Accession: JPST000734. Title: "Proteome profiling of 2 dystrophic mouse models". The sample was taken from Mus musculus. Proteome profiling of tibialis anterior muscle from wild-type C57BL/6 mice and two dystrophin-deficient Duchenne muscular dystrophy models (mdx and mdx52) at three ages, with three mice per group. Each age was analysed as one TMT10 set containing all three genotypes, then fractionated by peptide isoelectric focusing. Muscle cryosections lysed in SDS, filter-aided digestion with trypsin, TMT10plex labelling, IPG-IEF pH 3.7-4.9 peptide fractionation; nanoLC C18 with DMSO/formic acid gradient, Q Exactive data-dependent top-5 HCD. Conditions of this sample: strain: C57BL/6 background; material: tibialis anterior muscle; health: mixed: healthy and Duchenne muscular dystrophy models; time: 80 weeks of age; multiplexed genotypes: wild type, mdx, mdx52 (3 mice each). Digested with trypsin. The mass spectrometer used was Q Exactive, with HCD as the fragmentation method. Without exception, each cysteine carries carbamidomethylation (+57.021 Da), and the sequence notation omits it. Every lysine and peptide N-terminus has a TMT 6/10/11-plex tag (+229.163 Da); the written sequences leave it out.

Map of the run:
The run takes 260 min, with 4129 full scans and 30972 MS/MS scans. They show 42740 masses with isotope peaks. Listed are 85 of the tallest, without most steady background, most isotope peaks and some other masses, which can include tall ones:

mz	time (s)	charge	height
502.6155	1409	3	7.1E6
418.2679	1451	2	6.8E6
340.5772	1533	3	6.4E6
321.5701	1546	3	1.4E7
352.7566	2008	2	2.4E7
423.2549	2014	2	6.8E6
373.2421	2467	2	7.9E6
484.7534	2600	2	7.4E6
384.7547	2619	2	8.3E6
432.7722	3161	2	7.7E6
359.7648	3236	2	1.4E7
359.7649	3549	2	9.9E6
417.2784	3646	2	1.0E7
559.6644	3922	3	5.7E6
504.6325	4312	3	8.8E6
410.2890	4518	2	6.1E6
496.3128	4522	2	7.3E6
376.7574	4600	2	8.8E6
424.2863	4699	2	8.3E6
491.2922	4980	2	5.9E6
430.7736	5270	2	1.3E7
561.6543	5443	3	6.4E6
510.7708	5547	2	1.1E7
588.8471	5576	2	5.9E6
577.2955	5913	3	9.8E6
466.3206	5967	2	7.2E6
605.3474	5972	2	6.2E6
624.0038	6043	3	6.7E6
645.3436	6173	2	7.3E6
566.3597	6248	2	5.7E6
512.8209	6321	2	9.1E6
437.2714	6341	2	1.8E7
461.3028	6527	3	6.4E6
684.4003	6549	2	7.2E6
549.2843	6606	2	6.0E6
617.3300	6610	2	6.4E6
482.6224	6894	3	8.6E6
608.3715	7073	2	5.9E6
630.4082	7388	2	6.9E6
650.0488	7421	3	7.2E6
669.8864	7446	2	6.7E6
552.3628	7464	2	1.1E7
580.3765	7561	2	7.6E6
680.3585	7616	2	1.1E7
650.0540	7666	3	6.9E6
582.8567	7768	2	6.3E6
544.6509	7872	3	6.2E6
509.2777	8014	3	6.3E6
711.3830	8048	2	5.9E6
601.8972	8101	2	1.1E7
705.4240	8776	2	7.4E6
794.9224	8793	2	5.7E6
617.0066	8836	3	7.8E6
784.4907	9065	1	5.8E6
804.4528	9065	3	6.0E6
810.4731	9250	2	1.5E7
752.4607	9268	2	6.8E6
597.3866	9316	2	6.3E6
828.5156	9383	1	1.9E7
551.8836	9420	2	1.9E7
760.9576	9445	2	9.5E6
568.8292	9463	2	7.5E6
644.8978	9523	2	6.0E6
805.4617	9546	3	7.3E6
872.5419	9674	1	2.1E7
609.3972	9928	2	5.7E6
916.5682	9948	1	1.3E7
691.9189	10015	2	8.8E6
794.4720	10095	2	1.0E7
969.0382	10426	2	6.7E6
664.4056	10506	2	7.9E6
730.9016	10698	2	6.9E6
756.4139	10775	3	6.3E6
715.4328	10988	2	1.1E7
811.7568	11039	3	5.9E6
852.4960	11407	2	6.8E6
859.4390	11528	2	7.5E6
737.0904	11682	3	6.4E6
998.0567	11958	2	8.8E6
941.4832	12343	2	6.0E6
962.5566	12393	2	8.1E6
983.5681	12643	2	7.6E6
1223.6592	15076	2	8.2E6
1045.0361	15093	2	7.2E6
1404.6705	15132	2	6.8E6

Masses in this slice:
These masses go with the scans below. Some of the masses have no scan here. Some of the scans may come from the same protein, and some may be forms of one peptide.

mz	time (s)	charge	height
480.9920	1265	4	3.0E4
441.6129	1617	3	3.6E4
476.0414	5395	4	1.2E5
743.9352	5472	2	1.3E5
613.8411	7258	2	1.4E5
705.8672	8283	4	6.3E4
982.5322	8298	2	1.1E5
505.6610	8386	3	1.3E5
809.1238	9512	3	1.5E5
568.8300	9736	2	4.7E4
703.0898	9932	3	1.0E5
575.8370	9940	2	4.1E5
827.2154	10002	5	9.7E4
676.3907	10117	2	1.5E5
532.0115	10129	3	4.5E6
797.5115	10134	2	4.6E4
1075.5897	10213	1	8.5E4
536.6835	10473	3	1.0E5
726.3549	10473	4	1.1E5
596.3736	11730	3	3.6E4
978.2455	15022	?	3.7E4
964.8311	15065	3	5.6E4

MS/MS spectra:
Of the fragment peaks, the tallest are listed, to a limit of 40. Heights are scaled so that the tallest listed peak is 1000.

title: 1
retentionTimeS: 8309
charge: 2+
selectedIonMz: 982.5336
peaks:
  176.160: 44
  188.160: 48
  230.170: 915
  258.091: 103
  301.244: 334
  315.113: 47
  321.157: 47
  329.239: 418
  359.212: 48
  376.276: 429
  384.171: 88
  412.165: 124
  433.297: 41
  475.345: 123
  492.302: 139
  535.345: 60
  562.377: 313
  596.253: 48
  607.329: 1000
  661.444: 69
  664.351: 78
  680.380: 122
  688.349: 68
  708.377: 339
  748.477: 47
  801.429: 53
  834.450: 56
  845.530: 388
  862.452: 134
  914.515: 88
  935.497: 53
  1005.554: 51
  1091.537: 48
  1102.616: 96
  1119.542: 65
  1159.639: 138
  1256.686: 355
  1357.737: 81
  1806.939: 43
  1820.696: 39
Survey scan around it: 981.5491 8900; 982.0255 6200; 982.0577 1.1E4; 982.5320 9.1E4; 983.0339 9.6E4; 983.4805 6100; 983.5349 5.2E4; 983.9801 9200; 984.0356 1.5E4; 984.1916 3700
Hits: {"VYDTPGPCPSVSVK": "99%"}
From: Titin (Ttn, A2ASS6)
Explained peaks:
b3: 607.329
intact tag: 230.170
y1: 376.276
b1: 329.239
y6: 845.530
y10: 1256.686
b4: 708.377
a1: 301.244
y3: 562.377
b2: 492.302
y9: 1159.639
b6: 862.452
internal-PGPC: 412.165
y2: 475.345
a4: 680.380
internal-PC: 258.091
y8: 1102.616
y11: 1357.737
y4: 661.444
b8: 1119.542
a6: 834.450
y7: 1005.554
internal-PGPCPS: 596.253
a8: 1091.537
y5: 748.477
internal-GPC: 315.113

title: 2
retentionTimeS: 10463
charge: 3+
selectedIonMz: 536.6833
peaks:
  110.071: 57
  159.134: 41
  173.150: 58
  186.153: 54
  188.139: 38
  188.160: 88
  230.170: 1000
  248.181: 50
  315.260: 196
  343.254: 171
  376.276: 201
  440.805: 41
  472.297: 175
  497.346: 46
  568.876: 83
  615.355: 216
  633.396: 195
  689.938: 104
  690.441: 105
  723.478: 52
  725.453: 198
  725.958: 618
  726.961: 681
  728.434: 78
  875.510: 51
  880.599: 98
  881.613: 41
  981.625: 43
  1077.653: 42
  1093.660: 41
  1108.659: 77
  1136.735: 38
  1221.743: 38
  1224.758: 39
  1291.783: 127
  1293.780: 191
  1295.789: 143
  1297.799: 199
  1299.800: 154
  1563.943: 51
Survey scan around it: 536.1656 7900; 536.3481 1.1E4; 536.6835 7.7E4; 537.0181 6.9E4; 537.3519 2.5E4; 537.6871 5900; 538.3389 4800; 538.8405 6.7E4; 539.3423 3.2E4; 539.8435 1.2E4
Hits: {"IEE(me)IFKK": "90%"}
From: Creatine kinase M-type (Ckm, P07310)
Explained peaks:
intact tag: 230.170
b3: 615.355
y1: 376.276
a1: 315.260
y6(2+): 633.396
b2: 472.297
b1: 343.254
y3: 880.599
y5(2+): 568.876
b4: 728.434
b5: 875.510
y4(2+): 497.346
y3+i: 881.613
y3(2+): 440.805
y5: 1136.735

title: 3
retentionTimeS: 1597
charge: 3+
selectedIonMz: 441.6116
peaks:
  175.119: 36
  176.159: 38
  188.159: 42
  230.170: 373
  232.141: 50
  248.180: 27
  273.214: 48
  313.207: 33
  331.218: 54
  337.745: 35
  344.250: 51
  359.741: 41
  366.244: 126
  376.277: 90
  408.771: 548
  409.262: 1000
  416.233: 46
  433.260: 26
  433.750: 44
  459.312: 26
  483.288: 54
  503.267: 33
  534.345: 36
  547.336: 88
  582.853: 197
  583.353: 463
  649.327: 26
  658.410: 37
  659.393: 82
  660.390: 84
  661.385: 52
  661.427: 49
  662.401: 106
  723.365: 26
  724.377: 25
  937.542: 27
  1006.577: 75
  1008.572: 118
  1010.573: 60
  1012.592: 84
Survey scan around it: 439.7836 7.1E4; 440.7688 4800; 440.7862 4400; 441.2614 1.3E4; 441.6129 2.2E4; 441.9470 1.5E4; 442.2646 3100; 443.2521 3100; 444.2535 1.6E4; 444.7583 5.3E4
Hits: unknown

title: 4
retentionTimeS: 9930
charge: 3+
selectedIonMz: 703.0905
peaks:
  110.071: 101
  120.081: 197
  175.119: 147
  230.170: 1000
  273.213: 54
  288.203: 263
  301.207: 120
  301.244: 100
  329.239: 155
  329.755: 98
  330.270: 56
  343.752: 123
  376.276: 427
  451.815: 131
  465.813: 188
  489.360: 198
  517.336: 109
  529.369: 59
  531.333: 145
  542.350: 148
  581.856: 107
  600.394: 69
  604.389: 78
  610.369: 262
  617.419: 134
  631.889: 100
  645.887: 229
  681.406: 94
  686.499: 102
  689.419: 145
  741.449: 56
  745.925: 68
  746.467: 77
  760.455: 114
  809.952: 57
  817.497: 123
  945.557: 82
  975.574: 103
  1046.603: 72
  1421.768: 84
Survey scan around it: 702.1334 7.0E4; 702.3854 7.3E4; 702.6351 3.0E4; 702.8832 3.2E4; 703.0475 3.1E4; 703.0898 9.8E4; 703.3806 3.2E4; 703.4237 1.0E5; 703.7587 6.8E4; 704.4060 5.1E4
Hits: {"VKPFMTGAAEQIK": "99%"}
From: Translationally-controlled tumor protein (Tpt1, P63028)
Explained peaks:
intact tag: 230.170
y1: 376.276
b7(2+): 610.369
b8(2+): 645.887
y2: 489.360
imm. F: 120.081
b4(2+): 465.813
b1: 329.239
b5(2+): 531.333
y3: 617.419
y5: 817.497
b2(2+): 343.752
b6(2+): 581.856
b2: 686.499
a1: 301.244
b9(2+): 681.406
y11: 1421.768
y7: 945.557
y4: 746.467
y8: 1046.603
y3-NH3: 600.394
b10(2+): 745.925
b11(2+): 809.952

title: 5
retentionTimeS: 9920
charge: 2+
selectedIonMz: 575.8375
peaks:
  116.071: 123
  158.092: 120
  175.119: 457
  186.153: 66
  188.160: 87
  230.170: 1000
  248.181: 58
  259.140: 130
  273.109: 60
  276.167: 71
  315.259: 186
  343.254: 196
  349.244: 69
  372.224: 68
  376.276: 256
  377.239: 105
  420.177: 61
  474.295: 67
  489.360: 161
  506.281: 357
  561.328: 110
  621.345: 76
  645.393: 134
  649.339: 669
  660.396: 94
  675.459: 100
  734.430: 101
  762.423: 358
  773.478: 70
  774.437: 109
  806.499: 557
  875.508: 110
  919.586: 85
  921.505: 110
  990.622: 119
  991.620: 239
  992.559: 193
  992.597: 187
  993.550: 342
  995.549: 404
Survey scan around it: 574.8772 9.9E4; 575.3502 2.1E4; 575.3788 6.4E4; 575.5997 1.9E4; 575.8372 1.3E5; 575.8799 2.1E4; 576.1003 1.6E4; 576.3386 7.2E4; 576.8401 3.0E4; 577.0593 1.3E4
Hits: {"FEE(me)ILTR": "90%"}
From: Creatine kinase M-type (Ckm, P07310)
Explained peaks:
intact tag: 230.170
b3: 649.339
y1: 175.119
b4: 762.423
b2: 506.281
y5: 645.393
y2-NH3: 259.140
y1-NH3: 158.092
b5: 875.508
y6: 774.437
b1: 377.239
a4: 734.430
a3: 621.345
y2: 276.167
a1: 349.244
y3-NH3: 372.224

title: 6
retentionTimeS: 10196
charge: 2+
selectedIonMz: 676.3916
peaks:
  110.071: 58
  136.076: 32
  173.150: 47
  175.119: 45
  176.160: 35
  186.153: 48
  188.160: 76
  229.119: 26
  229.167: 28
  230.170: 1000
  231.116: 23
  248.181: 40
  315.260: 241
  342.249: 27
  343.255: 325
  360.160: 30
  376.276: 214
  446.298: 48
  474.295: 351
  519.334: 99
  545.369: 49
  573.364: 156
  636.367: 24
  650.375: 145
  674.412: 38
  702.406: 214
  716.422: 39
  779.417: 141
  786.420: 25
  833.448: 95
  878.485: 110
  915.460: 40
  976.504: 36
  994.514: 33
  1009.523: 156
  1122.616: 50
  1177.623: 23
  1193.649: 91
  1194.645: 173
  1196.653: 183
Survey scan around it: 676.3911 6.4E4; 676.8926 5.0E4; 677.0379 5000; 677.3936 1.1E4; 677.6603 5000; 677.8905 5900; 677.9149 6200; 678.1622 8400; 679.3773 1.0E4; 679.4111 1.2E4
Hits: {"LMVEME(me)K": "90%"}
From: Creatine kinase M-type (Ckm, P07310)
Explained peaks:
intact tag: 230.170
b2: 474.295
b1: 343.255
a1: 315.260
y1: 376.276
b4: 702.406
b3: 573.364
y6: 1009.523
y3: 650.375
y4: 779.417
y5: 878.485
y2: 519.334
b5: 833.448
a3: 545.369
a2: 446.298
a4: 674.412
b6: 976.504
internal-MVE: 360.160
internal-VE: 229.119
internal-MV: 231.116

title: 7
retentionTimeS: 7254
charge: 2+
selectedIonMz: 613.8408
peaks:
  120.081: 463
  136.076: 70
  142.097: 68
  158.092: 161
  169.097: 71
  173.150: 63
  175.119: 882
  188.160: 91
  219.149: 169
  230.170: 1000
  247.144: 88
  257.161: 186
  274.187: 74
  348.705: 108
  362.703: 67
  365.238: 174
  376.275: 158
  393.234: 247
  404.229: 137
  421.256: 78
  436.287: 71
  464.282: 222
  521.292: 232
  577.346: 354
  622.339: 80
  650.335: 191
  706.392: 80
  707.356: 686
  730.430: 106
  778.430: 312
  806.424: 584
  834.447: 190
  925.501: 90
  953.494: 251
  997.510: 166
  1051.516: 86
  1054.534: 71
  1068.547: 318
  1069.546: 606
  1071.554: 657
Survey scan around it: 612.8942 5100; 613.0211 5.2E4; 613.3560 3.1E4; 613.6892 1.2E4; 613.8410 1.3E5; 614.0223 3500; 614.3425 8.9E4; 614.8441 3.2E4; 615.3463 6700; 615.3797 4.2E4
Hits: {"YQEGVFVR": "99%"}
From: Titin (Ttn, A2ASS6)
Explained peaks:
intact tag: 230.170
y1: 175.119
b4: 707.356
b5: 806.424
imm. F: 120.081
y5: 577.346
a5: 778.430
b6: 953.494
b1: 393.234
b2: 521.292
b3: 650.335
y7: 834.447
y2-NH3: 257.161
a1: 365.238
internal-VF-CO: 219.149
y1-NH3: 158.092
y3-NH3: 404.229
a6: 925.501
internal-VF: 247.144
a3: 622.339
y6: 706.392
y3: 421.256
y2: 274.187
imm. Y: 136.076

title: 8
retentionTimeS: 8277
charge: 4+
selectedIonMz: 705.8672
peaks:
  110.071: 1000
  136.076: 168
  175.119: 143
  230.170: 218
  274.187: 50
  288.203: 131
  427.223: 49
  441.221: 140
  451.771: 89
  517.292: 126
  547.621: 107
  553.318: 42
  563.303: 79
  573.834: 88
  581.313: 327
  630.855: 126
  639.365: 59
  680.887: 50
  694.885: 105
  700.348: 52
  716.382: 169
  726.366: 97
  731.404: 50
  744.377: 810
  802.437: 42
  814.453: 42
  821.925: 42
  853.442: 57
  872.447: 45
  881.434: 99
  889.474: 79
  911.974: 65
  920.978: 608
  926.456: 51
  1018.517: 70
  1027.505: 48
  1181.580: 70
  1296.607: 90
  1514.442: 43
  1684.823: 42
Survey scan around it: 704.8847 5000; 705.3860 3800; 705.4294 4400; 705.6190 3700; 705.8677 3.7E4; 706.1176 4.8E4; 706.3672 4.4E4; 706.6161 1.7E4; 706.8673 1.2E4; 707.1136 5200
Hits: {"YSTYHVPTKEETSTSYAELR": "99%"}
From: Titin (Ttn, A2ASS6)
Explained peaks:
imm. H: 110.071
b4: 744.377
y14(2+): 920.978
b3: 581.313
intact tag: 230.170
a4: 716.382
imm. Y: 136.076
y1: 175.119
b5(2+): 441.221
y2: 288.203
b5: 881.434
b4-H2O: 726.366
b3-H2O: 563.303
y14-H2O(2+): 911.974
a5: 853.442
y8: 926.456
y9: 1027.505
y13(2+): 872.447
a3: 553.318
y12(2+): 821.925
internal-PTKEE: 814.453
Likely also present: GKEEMLNQHDYESASLQEVR (4+, m/z 706.11): y2 274.187, y6 731.404, y7 802.437, y8 889.474, y9 1018.517, y10 1181.580, y11 1296.607

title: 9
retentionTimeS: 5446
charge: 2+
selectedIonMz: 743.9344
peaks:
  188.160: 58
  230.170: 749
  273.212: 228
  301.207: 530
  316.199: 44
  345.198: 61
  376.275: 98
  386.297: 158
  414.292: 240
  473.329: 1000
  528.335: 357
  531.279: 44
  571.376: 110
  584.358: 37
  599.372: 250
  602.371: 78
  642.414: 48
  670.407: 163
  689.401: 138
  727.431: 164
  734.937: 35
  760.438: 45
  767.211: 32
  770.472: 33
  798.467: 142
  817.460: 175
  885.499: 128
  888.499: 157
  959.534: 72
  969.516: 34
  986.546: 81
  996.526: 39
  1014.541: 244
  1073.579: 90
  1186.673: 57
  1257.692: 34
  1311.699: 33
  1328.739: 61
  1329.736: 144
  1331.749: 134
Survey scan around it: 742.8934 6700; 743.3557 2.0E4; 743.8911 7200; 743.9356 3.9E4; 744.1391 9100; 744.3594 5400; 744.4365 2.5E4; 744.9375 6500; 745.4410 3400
Hits: {"AINAAGASEPK": "99%"}
From: Myosin-binding protein C, slow-type (Mybpc1, Q6P6L5)
Explained peaks:
y2: 473.329
intact tag: 230.170
b1: 301.207
b3: 528.335
b4: 599.372
b9: 1014.541
b2: 414.292
a1: 273.212
y6: 817.460
b6: 727.431
b5: 670.407
a2: 386.297
y7: 888.499
b7: 798.467
y4: 689.401
b8: 885.499
a4: 571.376
y1: 376.275
y9: 1073.579
a9: 986.546
y3: 602.371
y8: 959.534
y10: 1186.673
a5: 642.414
y5: 760.438
b9-H2O: 996.526
y3-H2O: 584.358
precursor-H2O(2+): 734.937
a7: 770.472

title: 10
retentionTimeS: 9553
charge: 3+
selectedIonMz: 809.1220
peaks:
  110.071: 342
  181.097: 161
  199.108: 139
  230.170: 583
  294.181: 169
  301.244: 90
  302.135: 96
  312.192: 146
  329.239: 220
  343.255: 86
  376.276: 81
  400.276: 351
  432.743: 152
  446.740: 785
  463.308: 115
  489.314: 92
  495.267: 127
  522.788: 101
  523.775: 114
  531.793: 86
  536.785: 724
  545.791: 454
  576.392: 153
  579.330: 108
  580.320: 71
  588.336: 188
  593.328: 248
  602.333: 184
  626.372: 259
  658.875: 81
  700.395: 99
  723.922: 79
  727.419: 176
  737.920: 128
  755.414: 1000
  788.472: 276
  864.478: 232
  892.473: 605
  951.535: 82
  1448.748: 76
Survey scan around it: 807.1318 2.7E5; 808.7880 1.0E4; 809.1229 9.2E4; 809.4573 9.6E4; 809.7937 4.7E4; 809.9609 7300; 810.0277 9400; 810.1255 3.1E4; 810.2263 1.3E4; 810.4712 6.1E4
Hits: {"LNYKPQEE(me)YPDLSK": "20%", "LNYKPQE(me)EYPDLSK": "20%"}
Positional isomers that this scan does not fully resolve.
From: Creatine kinase M-type (Ckm, P07310), if the peptide is right
Explained peaks (best match):
intact tag: 230.170
y5: 788.472
y3: 576.392
b8(2+): 737.920
y2: 463.308
b4(2+): 489.314
b1: 343.255
y6: 951.535
y1: 376.276
y10: 1448.748

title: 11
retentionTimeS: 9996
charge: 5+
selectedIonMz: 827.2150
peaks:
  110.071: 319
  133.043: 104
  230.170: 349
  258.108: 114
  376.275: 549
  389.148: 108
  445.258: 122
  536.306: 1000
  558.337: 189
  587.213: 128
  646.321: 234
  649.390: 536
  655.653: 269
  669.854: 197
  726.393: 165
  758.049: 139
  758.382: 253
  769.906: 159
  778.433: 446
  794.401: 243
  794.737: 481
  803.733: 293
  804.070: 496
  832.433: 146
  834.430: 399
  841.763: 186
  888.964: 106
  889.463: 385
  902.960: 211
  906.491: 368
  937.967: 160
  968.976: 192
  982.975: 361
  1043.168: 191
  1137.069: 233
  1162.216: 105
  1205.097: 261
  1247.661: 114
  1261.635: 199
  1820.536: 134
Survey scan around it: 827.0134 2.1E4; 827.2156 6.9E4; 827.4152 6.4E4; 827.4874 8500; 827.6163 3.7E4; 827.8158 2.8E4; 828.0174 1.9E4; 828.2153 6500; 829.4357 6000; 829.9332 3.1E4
Hits: none found

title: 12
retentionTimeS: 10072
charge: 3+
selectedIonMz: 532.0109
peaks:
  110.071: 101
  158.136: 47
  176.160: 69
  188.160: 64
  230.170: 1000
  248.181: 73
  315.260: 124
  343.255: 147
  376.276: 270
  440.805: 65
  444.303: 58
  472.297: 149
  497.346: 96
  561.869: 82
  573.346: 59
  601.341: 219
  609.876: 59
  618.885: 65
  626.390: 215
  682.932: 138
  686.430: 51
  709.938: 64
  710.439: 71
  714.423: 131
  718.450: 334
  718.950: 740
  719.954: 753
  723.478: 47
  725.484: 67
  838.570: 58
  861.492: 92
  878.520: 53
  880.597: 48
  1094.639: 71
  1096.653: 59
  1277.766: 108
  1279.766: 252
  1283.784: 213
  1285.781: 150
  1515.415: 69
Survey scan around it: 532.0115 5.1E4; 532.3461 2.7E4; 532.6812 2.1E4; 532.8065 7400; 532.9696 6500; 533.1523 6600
Relative to scan 2, this peptide measures about 14.02 Da lighter. Recurring here: that scan's b1, b2, y1, y3, y3(2+) and y4(2+). Shifted by that mass, divided by the ion's charge: that scan's b3 to 601.341, b4 to 714.423, b5 to 861.492, y5(2+) to 561.869, y6(2+) to 626.390.
Hits: {"IEEIFKK": "99%"}
From: Creatine kinase M-type (Ckm, P07310)
Explained peaks:
intact tag: 230.170
y1: 376.276
b3: 601.341
y6(2+): 626.390
b2: 472.297
b1: 343.255
b4: 714.423
a1: 315.260
y4(2+): 497.346
b5: 861.492
y5(2+): 561.869
y3(2+): 440.805
b6(2+): 609.876
a3: 573.346
a2: 444.303
a4: 686.430
y3: 880.597

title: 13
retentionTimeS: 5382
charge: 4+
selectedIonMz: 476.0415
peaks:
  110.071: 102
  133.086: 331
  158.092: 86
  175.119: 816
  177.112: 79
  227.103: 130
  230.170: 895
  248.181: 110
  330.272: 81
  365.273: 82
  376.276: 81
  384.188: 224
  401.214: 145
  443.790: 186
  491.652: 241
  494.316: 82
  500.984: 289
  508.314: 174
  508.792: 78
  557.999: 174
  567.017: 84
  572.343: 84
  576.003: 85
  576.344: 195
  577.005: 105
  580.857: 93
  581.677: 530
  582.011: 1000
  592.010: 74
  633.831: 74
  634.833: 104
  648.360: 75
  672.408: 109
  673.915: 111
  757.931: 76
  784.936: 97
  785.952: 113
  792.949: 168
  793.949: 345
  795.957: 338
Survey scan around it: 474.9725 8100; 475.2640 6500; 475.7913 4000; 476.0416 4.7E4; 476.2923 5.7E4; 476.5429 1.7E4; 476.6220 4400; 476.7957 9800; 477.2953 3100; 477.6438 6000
Hits: {"GKLEEQKPER": "85%"}
From: Translationally-controlled tumor protein (Tpt1, P63028)
Explained peaks:
intact tag: 230.170
y1: 175.119
b7(3+): 500.984
y3-NH3: 384.188
b9(3+): 576.344
b4(2+): 443.790
b5(2+): 508.314
y3: 401.214
y1-NH3: 158.092
b6(2+): 572.343

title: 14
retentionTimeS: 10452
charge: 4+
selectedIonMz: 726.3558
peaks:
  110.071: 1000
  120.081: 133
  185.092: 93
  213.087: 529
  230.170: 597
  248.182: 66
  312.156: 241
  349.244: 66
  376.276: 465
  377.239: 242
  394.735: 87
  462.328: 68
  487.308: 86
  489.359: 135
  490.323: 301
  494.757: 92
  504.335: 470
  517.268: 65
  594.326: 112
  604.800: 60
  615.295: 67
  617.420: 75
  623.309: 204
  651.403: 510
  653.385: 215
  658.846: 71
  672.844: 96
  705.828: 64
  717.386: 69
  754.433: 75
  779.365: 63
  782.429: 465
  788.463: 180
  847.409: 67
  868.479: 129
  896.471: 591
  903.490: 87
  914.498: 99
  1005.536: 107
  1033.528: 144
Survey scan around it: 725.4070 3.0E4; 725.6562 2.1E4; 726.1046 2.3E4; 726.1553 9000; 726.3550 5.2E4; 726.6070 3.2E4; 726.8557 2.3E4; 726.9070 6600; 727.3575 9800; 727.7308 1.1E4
Hits: no reliable match
Some peaks fit a peptide that may have been co-isolated: FIYENHPDVFSDSSMDHFQK (4+, m/z 726.10): y1 376.276, b2 490.323, y2 504.335, y3 651.403, b3 653.385, b4 782.429, y4 788.463, b5 896.471, y5 903.490, b6 1033.528

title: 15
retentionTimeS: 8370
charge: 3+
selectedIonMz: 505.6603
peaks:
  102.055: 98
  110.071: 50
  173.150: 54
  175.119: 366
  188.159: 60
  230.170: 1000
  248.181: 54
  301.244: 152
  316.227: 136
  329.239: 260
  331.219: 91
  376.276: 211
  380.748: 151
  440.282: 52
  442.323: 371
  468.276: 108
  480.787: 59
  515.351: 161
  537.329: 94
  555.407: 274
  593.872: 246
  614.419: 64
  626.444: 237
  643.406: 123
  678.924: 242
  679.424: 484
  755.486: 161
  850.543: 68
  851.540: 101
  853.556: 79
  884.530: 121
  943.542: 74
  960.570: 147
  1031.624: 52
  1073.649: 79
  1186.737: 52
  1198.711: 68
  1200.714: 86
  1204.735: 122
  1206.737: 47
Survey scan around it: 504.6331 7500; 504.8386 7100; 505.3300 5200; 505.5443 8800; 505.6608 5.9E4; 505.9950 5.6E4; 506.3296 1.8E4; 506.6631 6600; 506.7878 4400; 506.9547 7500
Hits: {"VLIAEEVKR": "99%"}
From: Titin (Ttn, A2ASS6)
Explained peaks:
intact tag: 230.170
b2: 442.323
y1: 175.119
b3: 555.407
b1: 329.239
y8(2+): 593.872
b4: 626.444
b5: 755.486
y2-NH3: 515.351
a1: 301.244
y4(2+): 380.748
y6: 960.570
y3(2+): 316.227
b6: 884.530
imm. E: 102.055
y7(2+): 537.329
y7: 1073.649
y6-NH3: 943.542
y3-NH3: 614.419
y6(2+): 480.787
y8: 1186.737

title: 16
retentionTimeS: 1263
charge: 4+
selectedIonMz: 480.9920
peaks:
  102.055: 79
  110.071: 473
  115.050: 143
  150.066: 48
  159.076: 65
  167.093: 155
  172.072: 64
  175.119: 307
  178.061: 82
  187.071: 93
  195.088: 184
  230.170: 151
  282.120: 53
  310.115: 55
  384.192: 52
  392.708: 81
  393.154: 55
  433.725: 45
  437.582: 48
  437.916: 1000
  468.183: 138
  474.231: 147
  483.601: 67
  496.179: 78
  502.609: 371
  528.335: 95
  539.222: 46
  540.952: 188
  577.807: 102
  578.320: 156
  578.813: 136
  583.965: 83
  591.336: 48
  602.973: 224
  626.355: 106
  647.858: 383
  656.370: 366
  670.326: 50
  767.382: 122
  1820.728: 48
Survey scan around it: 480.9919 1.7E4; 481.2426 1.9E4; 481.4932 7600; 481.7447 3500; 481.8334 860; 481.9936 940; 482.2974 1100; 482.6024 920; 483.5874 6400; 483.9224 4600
Hits: unknown

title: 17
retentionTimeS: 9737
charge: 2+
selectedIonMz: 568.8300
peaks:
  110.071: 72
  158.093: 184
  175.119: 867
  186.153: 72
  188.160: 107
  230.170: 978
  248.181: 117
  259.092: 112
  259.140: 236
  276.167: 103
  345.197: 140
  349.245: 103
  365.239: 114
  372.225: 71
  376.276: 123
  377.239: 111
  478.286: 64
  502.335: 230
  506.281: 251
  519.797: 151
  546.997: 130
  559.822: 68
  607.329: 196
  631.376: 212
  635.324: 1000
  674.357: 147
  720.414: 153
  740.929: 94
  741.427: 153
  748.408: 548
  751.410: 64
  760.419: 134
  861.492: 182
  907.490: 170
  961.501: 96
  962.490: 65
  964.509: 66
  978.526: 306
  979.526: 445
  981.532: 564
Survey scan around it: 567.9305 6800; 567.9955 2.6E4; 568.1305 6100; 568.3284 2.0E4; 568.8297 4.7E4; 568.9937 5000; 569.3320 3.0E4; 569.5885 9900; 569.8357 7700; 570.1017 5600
Compared with scan 5, the neutral mass is about 14.01 Da lighter. The peaks in common include scan 5's b1, b2, y1 and y2. Shifted by that mass: that scan's b3 to 635.324, b4 to 748.408, b5 to 861.492, y5 to 631.376, y6 to 760.419.
Hits: {"FEEILTR": "99%"}
From: Creatine kinase M-type (Ckm, P07310)
Explained peaks:
b3: 635.324
intact tag: 230.170
y1: 175.119
b4: 748.408
b2: 506.281
y2-NH3: 259.140
y4: 502.335
y5: 631.376
a3: 607.329
y1-NH3: 158.093
b5: 861.492
a4: 720.414
y6: 760.419
internal-EE: 259.092
b1: 377.239
y2: 276.167
a1: 349.245
y3-NH3: 372.225
precursor-H2O(2+): 559.822
a2: 478.286

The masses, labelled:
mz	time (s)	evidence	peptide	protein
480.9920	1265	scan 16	unknown	-
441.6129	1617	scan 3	unknown	-
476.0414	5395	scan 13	GKLEEQKPER	Tpt1
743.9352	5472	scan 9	AINAAGASEPK	Mybpc1
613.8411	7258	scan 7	YQEGVFVR	Ttn
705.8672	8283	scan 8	YSTYHVPTKEETSTSYAELR	Ttn
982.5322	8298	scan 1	VYDTPGPCPSVSVK	Ttn
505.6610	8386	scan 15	VLIAEEVKR	Ttn
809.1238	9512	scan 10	LNYKPQEE(me)YPDLSK (only a guess)	Ckm, if the peptide is right
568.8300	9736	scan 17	FEEILTR	Ckm
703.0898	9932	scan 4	VKPFMTGAAEQIK	Tpt1
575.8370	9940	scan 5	FEE(me)ILTR	Ckm
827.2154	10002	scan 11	unknown	-
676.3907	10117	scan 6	LMVEME(me)K	Ckm
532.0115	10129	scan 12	IEEIFKK	Ckm
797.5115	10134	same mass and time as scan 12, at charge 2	IEEIFKK	Ckm
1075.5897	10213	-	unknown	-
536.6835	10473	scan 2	IEE(me)IFKK	Ckm
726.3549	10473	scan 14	unknown	-
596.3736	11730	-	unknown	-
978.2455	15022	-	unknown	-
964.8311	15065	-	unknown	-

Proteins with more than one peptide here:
- Scans 1, 7, 8 and 15: 4 peptides of Titin (Ttn, A2ASS6). These scans cover residues 31323-31336, 31931-31938, 33949-33968 and 34791-34799 of its 35213 residues.
- Scans 2, 5, 6, 12 and 17: 3 peptides of Creatine kinase M-type (Ckm, P07310). These scans cover residues 260-266, 308-314 and 359-365 of its 381 residues. Scan 10 may belong here too.
- Scans 4 and 13: 2 peptides of Translationally-controlled tumor protein (Tpt1, P63028). These scans cover residues 101-123 of its 172 residues.